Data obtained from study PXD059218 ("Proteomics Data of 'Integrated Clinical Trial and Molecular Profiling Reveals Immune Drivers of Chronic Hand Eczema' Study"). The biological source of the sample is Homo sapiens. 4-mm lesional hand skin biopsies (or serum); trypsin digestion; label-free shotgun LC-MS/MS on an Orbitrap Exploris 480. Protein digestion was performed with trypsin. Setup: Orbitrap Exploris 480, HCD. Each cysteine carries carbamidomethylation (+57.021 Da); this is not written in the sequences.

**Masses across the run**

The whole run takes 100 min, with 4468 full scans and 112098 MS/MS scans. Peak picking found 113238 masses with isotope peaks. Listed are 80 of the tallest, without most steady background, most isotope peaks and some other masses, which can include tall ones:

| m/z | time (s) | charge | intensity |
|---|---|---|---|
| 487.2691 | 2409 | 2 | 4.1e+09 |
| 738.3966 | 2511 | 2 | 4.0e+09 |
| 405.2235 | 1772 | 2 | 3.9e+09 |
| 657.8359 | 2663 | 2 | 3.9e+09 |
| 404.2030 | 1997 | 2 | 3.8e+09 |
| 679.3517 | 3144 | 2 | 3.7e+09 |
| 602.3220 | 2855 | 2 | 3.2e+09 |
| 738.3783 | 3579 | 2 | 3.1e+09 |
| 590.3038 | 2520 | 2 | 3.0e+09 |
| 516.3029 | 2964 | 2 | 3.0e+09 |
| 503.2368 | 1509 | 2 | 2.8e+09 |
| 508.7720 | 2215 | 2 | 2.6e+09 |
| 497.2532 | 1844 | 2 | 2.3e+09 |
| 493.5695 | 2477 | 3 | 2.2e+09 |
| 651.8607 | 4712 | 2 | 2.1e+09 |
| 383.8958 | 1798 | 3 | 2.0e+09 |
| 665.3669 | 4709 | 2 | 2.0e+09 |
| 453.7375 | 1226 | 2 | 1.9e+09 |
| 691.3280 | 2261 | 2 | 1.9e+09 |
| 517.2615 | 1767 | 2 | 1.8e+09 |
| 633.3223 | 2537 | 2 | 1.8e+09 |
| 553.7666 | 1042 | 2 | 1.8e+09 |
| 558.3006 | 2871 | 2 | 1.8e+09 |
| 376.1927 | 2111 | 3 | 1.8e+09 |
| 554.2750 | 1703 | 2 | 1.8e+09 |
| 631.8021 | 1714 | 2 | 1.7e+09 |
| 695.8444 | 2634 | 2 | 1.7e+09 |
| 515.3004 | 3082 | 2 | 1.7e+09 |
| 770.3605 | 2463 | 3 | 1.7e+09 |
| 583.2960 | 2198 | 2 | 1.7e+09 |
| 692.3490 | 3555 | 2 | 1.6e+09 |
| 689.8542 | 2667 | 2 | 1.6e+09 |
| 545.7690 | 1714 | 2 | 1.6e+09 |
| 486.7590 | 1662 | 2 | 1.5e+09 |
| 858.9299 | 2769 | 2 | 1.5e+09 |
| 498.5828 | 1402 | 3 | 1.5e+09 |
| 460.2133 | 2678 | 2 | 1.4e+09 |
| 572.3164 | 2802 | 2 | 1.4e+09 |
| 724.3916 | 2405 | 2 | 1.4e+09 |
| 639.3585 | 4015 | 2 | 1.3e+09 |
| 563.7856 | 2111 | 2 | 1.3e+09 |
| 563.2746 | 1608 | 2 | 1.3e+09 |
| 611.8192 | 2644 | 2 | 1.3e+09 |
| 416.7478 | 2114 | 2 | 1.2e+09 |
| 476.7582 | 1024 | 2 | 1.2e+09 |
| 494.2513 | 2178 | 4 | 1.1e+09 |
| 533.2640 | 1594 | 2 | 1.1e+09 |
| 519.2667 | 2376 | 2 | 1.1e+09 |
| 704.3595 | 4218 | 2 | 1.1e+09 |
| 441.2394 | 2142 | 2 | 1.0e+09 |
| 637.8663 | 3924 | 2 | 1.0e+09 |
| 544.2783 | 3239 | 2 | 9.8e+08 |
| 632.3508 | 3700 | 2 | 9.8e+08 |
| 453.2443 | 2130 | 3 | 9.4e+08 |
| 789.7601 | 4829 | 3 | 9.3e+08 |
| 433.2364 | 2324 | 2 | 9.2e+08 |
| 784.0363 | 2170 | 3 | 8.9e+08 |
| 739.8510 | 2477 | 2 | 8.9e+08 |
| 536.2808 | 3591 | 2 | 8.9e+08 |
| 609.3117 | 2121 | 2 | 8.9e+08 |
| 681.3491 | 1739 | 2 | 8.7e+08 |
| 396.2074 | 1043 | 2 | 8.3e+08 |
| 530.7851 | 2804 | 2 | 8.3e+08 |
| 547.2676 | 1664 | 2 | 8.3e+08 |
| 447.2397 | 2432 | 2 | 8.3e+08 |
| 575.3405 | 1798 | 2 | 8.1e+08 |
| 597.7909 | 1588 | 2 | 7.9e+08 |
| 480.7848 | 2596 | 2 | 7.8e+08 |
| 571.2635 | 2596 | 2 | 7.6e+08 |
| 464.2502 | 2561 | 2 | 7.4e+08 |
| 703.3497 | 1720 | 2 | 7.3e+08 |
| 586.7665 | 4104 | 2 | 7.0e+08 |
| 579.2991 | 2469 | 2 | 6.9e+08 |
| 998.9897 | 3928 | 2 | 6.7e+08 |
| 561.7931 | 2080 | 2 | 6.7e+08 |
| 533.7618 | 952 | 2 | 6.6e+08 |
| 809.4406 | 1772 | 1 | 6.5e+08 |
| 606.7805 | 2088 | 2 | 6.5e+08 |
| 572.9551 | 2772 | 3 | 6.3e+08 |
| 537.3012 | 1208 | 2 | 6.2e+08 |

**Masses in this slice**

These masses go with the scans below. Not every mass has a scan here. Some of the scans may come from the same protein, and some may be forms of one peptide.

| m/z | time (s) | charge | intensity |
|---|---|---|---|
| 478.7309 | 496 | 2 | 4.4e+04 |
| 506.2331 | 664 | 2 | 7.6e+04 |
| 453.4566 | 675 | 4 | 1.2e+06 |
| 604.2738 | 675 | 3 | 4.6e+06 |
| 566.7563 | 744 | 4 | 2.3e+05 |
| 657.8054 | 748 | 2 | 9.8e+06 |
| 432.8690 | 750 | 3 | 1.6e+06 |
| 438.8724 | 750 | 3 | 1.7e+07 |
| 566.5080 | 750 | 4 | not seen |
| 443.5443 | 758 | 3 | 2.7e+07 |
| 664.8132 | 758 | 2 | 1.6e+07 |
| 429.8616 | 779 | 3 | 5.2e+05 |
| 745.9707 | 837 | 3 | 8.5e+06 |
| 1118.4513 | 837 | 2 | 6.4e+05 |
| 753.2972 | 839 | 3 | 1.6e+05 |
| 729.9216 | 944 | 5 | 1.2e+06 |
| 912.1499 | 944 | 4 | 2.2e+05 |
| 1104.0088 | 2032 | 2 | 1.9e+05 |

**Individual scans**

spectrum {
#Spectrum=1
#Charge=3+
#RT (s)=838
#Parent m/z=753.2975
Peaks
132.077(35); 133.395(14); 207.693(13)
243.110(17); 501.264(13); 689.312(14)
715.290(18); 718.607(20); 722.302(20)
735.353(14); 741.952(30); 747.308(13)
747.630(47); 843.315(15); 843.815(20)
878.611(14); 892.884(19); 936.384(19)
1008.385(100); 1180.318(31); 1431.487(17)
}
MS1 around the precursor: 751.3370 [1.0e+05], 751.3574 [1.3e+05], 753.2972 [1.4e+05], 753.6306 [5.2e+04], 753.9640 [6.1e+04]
Ion assignments:
b2: 243.11
y20+++: 715.29
y6: 722.30
precursor-H2O+++: 747.31
precursor-NH3+++: 747.63
y15++: 843.32
y15++ 13C: 843.82
y17++: 936.38
y19++: 1008.39
Proposed sequence: NQGSSVSQDSDSQGHSEDSER plus a sodium ion in place of a proton (+21.982 Da), site not determined [low, 40%] / something unlisted [low, 60%]

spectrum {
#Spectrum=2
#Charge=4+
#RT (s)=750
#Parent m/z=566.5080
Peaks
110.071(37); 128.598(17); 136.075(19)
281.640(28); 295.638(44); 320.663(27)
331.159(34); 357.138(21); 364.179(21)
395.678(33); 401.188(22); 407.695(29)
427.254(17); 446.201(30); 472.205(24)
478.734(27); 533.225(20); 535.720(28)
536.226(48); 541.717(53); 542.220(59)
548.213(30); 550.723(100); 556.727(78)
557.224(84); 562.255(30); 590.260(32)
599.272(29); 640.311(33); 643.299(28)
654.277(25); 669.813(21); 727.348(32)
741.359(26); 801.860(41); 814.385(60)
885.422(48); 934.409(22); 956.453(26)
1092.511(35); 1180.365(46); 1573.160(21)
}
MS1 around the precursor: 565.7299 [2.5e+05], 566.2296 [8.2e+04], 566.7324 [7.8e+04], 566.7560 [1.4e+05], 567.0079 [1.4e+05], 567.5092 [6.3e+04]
Ion assignments:
immonium H: 110.07
b6++: 295.64
y5++: 320.66
b7++: 331.16
y6++: 364.18
b8++: 395.68
y7++: 407.70
b9++: 446.20
y9++: 478.73
precursor-NH3++++: 562.26
b6: 590.26
y5: 640.31
y13++: 643.30
b14++: 654.28
y6: 727.35
y16++: 801.86
y7: 814.39
y8: 885.42
y9: 956.45
Proposed sequence: QSGT[Dehydrated]PHAETSSGGQAASSHEQAR [low, 40%] / QS[Dehydrated]GTPHAETSSGGQAASSHEQAR [very low, 25%] / QSGTPHAE[Dehydrated]TSSGGQAASSHEQAR [very low, 10%] / something unlisted [very low, 25%]
The doubt is over which residue is modified.

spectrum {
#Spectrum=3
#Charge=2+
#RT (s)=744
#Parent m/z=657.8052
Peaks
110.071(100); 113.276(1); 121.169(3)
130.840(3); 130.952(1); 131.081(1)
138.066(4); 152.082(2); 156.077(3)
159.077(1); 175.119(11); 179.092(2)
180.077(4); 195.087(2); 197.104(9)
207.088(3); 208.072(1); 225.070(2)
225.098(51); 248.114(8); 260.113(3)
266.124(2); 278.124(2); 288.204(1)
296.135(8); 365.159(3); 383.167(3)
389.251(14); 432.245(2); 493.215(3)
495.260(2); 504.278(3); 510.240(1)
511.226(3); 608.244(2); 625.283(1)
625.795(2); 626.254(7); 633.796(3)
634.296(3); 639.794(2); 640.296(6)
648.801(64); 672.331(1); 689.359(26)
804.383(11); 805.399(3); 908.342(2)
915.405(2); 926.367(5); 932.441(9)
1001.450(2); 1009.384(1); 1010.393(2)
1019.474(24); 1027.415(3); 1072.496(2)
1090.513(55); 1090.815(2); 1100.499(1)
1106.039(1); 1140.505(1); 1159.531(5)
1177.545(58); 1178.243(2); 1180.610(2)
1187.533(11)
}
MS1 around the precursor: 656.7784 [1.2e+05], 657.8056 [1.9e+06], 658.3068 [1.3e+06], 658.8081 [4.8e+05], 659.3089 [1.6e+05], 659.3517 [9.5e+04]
Ion assignments:
immonium H: 110.07
internal SA-CO: 131.08
internal SA: 159.08
y1: 175.12
a2: 197.10
b2-H2O: 207.09
b2: 225.10
b3-H2O: 278.12
y2: 288.20
b3: 296.14
b4-H2O: 365.16
b4: 383.17
y3: 389.25
b5-H2O: 493.22
y4: 504.28
y9++: 510.24
b5: 511.23
b6-H2O: 608.24
b6: 626.25
precursor-H2O++: 648.80
y6-NH3: 672.33
y6: 689.36
y7: 804.38
b9-H2O: 908.34
b9: 926.37
y8: 932.44
y9: 1019.47
b10: 1027.42
y10-H2O: 1072.50
y10: 1090.51
y11-H2O: 1159.53
y11: 1177.55
Proposed sequence: HSASQDGQDTIR [very high, 99%]

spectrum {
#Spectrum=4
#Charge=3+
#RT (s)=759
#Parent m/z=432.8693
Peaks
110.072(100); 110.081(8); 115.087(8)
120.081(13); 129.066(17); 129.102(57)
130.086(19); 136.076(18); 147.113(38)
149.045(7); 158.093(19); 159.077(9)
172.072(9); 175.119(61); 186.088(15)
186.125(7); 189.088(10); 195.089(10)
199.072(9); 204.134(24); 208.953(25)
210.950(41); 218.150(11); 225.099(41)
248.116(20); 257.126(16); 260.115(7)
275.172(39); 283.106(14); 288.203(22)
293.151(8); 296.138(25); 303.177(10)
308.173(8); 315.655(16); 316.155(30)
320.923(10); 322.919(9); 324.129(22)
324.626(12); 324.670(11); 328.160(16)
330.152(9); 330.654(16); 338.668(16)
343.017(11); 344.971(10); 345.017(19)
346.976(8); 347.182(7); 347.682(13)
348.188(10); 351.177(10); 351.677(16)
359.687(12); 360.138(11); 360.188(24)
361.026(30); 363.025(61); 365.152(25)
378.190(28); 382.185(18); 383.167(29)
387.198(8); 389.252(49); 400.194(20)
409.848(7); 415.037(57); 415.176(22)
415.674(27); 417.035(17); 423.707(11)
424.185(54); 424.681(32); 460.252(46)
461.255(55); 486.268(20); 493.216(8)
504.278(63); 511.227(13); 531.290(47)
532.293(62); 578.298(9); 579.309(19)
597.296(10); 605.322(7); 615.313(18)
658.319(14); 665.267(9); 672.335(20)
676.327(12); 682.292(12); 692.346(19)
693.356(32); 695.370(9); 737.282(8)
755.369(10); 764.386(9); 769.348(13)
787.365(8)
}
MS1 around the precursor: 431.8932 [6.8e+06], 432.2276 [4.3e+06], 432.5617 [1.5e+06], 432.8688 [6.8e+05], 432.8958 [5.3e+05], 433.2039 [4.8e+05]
Ion assignments: none made
Proposed sequence: no reliable match

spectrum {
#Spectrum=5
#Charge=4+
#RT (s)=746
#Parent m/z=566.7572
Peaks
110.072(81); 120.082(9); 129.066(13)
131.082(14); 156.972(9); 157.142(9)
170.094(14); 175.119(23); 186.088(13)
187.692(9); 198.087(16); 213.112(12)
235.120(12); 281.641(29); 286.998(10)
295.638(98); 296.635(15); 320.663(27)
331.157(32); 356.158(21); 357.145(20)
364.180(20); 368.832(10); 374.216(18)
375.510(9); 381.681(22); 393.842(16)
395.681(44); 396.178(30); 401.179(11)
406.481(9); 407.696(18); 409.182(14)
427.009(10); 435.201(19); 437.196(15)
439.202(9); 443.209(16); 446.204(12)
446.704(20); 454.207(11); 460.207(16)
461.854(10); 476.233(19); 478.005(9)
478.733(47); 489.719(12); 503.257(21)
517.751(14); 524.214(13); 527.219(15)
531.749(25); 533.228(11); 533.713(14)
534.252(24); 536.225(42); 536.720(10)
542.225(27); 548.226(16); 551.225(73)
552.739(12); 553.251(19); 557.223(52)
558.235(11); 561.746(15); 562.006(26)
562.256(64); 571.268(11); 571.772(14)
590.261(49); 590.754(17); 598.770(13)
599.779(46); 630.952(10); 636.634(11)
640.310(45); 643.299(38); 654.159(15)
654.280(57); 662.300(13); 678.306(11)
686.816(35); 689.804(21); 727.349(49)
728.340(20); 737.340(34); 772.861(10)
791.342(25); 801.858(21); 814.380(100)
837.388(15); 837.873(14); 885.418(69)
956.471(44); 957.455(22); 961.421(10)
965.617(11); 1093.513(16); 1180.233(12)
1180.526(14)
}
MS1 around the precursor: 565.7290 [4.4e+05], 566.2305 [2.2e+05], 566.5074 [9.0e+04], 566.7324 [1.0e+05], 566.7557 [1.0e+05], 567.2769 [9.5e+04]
Ion assignments:
immonium H: 110.07
y1: 175.12
internal GQ: 186.09
internal PH: 235.12
y5++: 320.66
b4: 357.15
y6++: 364.18
y3: 374.22
y7++: 407.70
internal PHAE: 435.20
y8++: 443.21
y9++: 478.73
y4: 503.26
y10-NH3++: 534.25
precursor-H2O++++: 562.26
y11++: 571.27
y11++ 13C: 571.77
b13++: 590.75
y12++: 599.78
y19+++: 636.63
y5: 640.31
y13++: 643.30
b7: 662.30
y14-NH3++: 678.31
y14++: 686.82
y6: 727.35
y15-H2O++: 728.34
y15++: 737.34
b8: 791.34
y16++: 801.86
y7: 814.38
y17++: 837.39
y8: 885.42
y9: 956.47
y12-H2O: 1180.53
Proposed sequence: [Gln->pyro-Glu]-QSGTPHAETSSGGQAASSHEQAR [high, 90%]

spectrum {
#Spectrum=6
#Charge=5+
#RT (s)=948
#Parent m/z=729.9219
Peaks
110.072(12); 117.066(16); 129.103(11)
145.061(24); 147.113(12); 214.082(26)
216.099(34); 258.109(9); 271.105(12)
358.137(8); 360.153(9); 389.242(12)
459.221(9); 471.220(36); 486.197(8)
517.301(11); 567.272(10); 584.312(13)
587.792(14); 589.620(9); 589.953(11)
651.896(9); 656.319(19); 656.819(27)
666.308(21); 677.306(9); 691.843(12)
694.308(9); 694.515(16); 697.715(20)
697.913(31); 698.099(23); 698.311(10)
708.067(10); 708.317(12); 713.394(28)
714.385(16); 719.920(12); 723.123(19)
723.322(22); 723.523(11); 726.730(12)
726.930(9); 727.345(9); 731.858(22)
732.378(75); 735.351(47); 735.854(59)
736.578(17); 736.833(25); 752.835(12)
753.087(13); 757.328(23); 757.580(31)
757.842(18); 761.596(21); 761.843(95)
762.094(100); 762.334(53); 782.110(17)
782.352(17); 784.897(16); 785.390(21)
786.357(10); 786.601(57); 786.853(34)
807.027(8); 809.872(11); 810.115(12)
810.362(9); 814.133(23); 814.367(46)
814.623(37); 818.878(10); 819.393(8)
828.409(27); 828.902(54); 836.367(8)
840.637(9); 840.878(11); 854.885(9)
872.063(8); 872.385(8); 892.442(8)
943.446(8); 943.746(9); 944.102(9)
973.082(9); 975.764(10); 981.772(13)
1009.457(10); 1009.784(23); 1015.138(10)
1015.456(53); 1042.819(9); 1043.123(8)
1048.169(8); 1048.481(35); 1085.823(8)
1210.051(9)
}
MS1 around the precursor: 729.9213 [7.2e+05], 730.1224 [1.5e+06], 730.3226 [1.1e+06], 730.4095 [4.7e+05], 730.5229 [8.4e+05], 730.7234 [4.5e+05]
Ion assignments:
immonium H: 110.07
a2: 117.07
y1-H2O: 129.10
b2: 145.06
y1: 147.11
b3-H2O: 214.08
b4-H2O: 271.11
b5-H2O: 358.14
b6-H2O: 486.20
y11++: 587.79
y12++: 656.32
y12++ 13C: 656.82
y13++: 691.84
y14++: 735.35
y14++ 13C: 735.85
y15++: 784.90
y16-H2O++: 819.39
y16++: 828.41
y17++: 892.44
Proposed sequence: GSSGSQVTNSEGHSEDSDTQSVSAHGQAGPHQQSHK [high, 90%]

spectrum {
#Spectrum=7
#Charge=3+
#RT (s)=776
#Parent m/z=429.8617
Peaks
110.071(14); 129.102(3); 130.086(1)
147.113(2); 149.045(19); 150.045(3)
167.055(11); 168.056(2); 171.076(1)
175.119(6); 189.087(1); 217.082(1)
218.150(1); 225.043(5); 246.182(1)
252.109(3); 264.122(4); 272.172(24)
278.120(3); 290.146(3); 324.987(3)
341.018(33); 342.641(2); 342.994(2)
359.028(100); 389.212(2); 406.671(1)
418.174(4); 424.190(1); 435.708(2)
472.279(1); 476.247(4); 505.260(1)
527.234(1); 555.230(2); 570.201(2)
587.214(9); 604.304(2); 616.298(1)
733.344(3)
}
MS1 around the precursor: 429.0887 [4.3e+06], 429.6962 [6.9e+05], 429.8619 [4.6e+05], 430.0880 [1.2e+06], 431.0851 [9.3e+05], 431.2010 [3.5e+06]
Ion assignments:
immonium H: 110.07
y1: 175.12
b5++: 278.12
y2: 290.15
b6++: 342.64
y3: 389.21
b7++: 406.67
b4: 418.17
precursor-NH3+++: 424.19
y7++: 435.71
y4: 476.25
a5: 527.23
b5: 555.23
y5: 604.30
y6: 733.34
Proposed sequence: QGS[Dehydrated]YHEQSVDR [moderate, 70%] / something unlisted [very low, 30%]

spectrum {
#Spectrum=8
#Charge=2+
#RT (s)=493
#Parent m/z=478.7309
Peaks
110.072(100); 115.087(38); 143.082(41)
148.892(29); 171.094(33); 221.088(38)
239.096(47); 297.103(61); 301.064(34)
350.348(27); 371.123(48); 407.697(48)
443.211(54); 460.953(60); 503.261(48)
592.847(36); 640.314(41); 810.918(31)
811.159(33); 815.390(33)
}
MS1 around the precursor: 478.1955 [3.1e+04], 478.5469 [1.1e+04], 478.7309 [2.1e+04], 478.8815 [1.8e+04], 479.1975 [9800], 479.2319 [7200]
Relative to scan 5, this peptide measures about 1307.55 Da lighter. The peaks in common include that scan's y4, y5, y7++ and y8++.
Ion assignments:
immonium H: 110.07
a2: 115.09
b2: 143.08
y7++: 407.70
y8++: 443.21
y4: 503.26
y5: 640.31
Proposed sequence: AASSHEQAR [very high, 99%]

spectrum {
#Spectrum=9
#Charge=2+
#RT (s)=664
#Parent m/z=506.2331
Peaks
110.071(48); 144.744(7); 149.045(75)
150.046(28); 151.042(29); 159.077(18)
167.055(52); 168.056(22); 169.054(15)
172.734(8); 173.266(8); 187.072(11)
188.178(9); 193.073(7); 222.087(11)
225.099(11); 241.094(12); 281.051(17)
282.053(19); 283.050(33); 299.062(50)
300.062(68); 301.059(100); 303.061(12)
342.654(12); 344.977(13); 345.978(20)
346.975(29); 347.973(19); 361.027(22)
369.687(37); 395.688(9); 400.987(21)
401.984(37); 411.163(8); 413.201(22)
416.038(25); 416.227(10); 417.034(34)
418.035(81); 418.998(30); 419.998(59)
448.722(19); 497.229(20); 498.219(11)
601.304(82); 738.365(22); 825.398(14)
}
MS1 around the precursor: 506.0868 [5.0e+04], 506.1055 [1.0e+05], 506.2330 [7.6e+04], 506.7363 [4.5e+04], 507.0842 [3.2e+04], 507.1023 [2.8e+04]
Ion assignments:
immonium H: 110.07
a2: 159.08
b2: 187.07
y7++: 369.69
b4: 411.16
y8++: 413.20
y4: 416.23
y9++: 448.72
precursor-H2O++: 497.23
y6: 601.30
y7: 738.37
y8: 825.40
Proposed sequence: DASHGQSGPR [very high, 99%]

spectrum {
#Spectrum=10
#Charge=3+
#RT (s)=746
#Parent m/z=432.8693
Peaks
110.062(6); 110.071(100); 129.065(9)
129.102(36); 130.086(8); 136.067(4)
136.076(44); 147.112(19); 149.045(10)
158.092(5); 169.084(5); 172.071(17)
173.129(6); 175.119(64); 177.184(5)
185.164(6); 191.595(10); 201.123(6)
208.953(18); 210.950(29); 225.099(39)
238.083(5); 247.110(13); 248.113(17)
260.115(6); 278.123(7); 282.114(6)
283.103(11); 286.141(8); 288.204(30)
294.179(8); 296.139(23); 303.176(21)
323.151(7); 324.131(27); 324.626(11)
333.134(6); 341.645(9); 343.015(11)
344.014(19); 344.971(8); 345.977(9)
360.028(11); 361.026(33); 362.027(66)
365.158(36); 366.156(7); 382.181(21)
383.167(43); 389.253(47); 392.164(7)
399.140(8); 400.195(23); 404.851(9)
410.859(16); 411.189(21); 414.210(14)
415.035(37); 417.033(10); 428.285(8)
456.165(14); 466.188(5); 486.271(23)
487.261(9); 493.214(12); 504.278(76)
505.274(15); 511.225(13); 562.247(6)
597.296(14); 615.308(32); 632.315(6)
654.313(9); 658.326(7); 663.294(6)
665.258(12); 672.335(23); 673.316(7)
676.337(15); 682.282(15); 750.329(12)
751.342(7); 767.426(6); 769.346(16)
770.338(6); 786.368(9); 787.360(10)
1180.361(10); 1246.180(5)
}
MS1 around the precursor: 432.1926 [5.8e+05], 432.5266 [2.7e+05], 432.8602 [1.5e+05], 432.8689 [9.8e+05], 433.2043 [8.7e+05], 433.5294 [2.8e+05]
Ion assignments: none made
Proposed sequence: unknown

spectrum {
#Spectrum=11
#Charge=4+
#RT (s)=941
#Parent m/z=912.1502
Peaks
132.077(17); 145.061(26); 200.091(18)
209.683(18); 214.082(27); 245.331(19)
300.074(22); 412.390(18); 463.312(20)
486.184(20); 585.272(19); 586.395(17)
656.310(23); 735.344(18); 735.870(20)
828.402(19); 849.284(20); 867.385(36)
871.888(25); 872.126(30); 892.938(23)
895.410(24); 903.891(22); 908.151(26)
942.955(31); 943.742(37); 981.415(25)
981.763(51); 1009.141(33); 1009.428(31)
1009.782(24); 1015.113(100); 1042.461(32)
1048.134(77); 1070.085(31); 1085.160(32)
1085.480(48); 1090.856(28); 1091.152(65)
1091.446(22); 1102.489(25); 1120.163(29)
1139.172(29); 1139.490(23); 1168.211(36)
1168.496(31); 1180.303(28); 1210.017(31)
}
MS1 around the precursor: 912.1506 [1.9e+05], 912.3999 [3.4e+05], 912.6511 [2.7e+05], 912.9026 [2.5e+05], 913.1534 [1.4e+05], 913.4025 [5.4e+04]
The same neutral mass as scan 6, at another charge and at about the same time. The peaks in common include that scan's b2, y12++, y14++ and y16++.
Ion assignments:
b2: 145.06
b3-H2O: 214.08
b7-H2O: 585.27
y12++: 656.31
y14++: 735.34
y16++: 828.40
y18++: 942.96
y28+++: 981.42
y29+++: 1015.11
y30+++: 1048.13
b12: 1091.45
Proposed sequence: GSSGSQVTNSEGHSEDSDTQSVSAHGQAGPHQQSHK [high, 90%]

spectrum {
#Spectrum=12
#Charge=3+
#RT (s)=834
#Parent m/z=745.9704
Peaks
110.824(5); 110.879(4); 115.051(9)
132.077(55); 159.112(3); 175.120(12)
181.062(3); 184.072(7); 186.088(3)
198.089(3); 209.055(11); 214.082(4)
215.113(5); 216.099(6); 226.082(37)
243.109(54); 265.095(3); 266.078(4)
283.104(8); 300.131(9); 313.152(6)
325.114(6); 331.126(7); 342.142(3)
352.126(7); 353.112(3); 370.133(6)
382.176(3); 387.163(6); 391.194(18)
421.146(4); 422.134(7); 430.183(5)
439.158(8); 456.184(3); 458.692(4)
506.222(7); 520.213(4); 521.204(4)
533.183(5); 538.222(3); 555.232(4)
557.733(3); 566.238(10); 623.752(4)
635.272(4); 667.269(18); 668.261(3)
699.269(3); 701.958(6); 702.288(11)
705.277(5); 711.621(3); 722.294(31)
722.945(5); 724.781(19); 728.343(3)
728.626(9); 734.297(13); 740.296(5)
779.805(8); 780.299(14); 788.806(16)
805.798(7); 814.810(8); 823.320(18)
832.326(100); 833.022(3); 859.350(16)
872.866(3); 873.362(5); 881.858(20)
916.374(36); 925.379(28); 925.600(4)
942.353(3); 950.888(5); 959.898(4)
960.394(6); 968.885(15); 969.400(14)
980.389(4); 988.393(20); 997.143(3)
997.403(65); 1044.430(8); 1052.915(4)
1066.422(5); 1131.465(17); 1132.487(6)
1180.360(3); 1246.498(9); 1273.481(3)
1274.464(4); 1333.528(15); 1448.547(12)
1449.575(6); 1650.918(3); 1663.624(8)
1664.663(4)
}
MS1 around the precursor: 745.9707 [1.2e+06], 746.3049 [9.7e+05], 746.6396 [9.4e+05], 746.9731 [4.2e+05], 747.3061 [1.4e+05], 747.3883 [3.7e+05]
Ion assignments:
y1: 175.12
internal QG: 186.09
internal SQ-H2O: 198.09
a2: 215.11
internal SQ: 216.10
b2-NH3: 226.08
b2: 243.11
b3-NH3: 283.10
b3: 300.13
internal SQD: 331.13
b4-NH3: 370.13
b4: 387.16
y3: 391.19
y7++: 430.18
b5-H2O: 456.18
y8++: 458.69
y4: 506.22
y10++: 566.24
y11++: 623.75
y5: 635.27
y12++: 667.27
y6-NH3: 705.28
y6: 722.29
y13++: 724.78
precursor-NH3+++: 740.30
y14-H2O++: 779.81
y14-NH3++: 780.30
y14++: 788.81
y15-H2O++: 823.32
y15++: 832.33
y7: 859.35
y16-H2O++: 872.87
y16-H2O++ 13C: 873.36
y16++: 881.86
y8: 916.37
y17++: 925.38
y18-H2O++: 959.90
y18-H2O++ 13C: 960.39
y18++: 968.89
y19-H2O++: 988.39
y19++: 997.40
y9: 1044.43
y20-NH3++: 1052.92
y10: 1131.47
y11: 1246.50
y12: 1333.53
y13: 1448.55
y15: 1663.62
Proposed sequence: NQGSSVSQDSDSQGHSEDSER [very high, 99%]

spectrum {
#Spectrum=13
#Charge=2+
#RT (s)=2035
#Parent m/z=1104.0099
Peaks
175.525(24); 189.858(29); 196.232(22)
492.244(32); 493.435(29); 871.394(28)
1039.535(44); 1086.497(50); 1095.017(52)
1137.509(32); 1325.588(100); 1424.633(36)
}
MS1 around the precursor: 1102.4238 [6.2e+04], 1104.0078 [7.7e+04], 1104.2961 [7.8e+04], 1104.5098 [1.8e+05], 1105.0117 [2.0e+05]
Ion assignments:
b5: 492.24
y8: 871.39
precursor-H2O++: 1095.02
y10: 1137.51
y12: 1325.59
y13: 1424.63
Proposed sequence: SGSFIYQVSTHEQSESAHGR [low, 45%] / SGSFLYQVSTHEQSESAHGR [low, 45%]
The I/L forms fit the peaks equally well.

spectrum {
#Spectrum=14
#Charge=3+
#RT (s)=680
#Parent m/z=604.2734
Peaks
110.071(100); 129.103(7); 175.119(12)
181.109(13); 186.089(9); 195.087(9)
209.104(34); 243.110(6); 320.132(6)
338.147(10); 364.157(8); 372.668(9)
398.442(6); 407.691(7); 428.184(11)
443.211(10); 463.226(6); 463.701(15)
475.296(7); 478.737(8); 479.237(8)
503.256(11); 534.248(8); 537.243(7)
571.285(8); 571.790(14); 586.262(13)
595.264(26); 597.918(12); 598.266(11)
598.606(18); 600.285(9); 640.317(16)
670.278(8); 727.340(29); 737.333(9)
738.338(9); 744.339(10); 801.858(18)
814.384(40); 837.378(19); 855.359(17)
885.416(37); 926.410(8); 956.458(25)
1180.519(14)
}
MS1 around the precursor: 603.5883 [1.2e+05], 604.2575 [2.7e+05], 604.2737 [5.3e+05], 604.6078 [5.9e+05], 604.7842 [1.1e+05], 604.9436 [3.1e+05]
Compared with scan 8, the neutral mass is about 854.35 Da heavier. Shared peaks include that scan's y4, y5, y7++ and y8++.
Ion assignments:
immonium H: 110.07
y1: 175.12
a2: 181.11
internal GQ: 186.09
b2: 209.10
internal GGQ: 243.11
b3-H2O: 320.13
b3: 338.15
b8++: 364.16
y7++: 407.69
b9++: 428.18
y8++: 443.21
b10++: 463.70
y9++: 478.74
y9++ 13C: 479.24
y4: 503.26
y10-NH3++: 534.25
b13++: 586.26
precursor-H2O+++: 598.27
precursor-NH3+++: 598.61
y5: 640.32
b7: 670.28
y6: 727.34
y15++: 737.33
y16++: 801.86
y7: 814.38
y17++: 837.38
b9: 855.36
y8: 885.42
b10: 926.41
y9: 956.46
Proposed sequence: HAETSSGGQAASSHEQAR [very high, 99%]

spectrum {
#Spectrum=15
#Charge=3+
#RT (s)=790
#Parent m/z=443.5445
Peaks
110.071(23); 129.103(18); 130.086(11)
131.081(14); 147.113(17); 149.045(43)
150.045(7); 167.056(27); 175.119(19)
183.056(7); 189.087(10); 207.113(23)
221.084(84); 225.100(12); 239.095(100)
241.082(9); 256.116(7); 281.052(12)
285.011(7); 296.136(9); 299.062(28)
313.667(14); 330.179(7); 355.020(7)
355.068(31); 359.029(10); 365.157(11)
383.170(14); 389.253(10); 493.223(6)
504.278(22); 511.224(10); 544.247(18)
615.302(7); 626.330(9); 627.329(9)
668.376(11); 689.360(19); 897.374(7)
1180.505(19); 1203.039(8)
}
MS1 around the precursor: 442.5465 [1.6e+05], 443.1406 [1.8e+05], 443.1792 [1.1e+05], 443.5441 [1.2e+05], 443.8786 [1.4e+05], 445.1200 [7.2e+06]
Ion assignments:
immonium H: 110.07
y1: 175.12
b2: 225.10
b5++: 256.12
b3: 296.14
b4-H2O: 365.16
b4: 383.17
y3: 389.25
b5-H2O: 493.22
y4: 504.28
b5: 511.22
y5-NH3: 615.30
y6: 689.36
Proposed sequence: HSASQEGQDTIR [very high, 99%]

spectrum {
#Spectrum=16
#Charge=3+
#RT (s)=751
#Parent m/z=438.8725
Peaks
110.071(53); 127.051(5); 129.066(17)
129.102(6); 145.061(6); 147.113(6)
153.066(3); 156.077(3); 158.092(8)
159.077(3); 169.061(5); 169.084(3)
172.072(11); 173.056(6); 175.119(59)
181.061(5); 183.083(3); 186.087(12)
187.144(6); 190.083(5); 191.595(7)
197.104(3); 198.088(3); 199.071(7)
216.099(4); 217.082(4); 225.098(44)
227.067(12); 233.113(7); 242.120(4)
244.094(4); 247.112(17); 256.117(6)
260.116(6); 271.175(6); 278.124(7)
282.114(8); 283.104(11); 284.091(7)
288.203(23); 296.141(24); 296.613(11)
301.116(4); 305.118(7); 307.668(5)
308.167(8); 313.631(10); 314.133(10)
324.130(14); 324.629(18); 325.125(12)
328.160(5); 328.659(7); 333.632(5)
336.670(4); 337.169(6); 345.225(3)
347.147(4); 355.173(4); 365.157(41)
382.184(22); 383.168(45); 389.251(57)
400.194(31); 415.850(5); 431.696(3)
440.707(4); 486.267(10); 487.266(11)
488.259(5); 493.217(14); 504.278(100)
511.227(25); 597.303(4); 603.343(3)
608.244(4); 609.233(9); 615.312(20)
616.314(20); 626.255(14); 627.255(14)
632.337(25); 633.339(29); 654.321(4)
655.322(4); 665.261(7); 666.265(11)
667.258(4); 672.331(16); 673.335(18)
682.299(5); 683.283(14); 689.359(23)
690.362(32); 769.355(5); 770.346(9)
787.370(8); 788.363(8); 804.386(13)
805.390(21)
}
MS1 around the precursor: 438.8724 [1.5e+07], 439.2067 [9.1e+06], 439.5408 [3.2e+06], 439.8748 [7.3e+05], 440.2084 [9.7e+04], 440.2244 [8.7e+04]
The same neutral mass as scan 3, in a different charge state and at about the same time. Recurring here: scan 3's b5, b6, y1, y2, y3, y4, y6 and y7.
Ion assignments:
immonium H: 110.07
internal DG-CO: 145.06
y1-NH3: 158.09
internal SA: 159.08
internal DG: 173.06
y1: 175.12
b4-H2O++: 183.08
internal GQ: 186.09
a2: 197.10
internal SQ-H2O: 198.09
internal DT-H2O: 199.07
internal SQ: 216.10
internal DT: 217.08
b2: 225.10
internal QD: 244.09
b5-H2O++: 247.11
b5++: 256.12
y2-NH3: 271.18
b3-H2O: 278.12
y2: 288.20
internal QDG: 301.12
b6-NH3++: 305.12
y5-H2O++: 307.67
b6++: 313.63
y6-NH3++: 336.67
a4: 355.17
b4-H2O: 365.16
b4: 383.17
y3: 389.25
y4-H2O: 486.27
b5-H2O: 493.22
y4: 504.28
b5: 511.23
b6-H2O: 608.24
b6-NH3: 609.23
y5-NH3: 615.31
b6: 626.26
y5: 632.34
b7-H2O: 665.26
y6-NH3: 672.33
y6: 689.36
y7: 804.39
Proposed sequence: HSASQDGQDTIR [very high, 99%]

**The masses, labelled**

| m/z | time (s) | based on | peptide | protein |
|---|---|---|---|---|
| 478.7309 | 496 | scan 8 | AASSHEQAR | FLG |
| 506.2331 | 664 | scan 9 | DASHGQSGPR | FLG |
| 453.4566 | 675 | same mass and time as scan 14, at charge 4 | HAETSSGGQAASSHEQAR | FLG |
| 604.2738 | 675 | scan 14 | HAETSSGGQAASSHEQAR | FLG |
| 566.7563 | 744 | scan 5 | [Gln->pyro-Glu]-QSGTPHAETSSGGQAASSHEQAR | FLG |
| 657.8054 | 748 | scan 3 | HSASQDGQDTIR | FLG |
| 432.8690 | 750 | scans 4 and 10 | not assigned | - |
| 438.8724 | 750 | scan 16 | HSASQDGQDTIR | FLG |
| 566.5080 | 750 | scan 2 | QSGT[Dehydrated]PHAETSSGGQAASSHEQAR (only a guess) | FLG, if the peptide is right |
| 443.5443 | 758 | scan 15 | HSASQEGQDTIR | FLG |
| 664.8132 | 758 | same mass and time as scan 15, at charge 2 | HSASQEGQDTIR | FLG |
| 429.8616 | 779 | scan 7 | QGS[Dehydrated]YHEQSVDR (uncertain) | FLG, if the peptide is right |
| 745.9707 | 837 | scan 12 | NQGSSVSQDSDSQGHSEDSER | FLG |
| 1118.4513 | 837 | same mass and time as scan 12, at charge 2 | NQGSSVSQDSDSQGHSEDSER | FLG |
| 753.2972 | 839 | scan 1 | NQGSSVSQDSDSQGHSEDSER, carrying a sodium ion in place of a proton (+21.982 Da) at an undetermined site (only a guess) | FLG, if the peptide is right |
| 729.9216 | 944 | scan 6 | GSSGSQVTNSEGHSEDSDTQSVSAHGQAGPHQQSHK | FLG |
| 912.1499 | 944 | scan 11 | GSSGSQVTNSEGHSEDSDTQSVSAHGQAGPHQQSHK | FLG |
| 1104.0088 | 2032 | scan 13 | SGSFIYQVSTHEQSESAHGR (I or L uncertain) | FLG |

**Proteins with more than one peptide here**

- Scans 3, 5, 6, 8, 9, 11, 12, 13, 14, 15 and 16: 9 peptides of Filaggrin (FLG, P20930). These scans cover residues 506-517, 616-636, 693-701, 831-842, 1004-1026, 1114-1133, 1389-1424 and 1529-1538 of its 4061 residues. Scans 1, 2 and 7 may belong here too.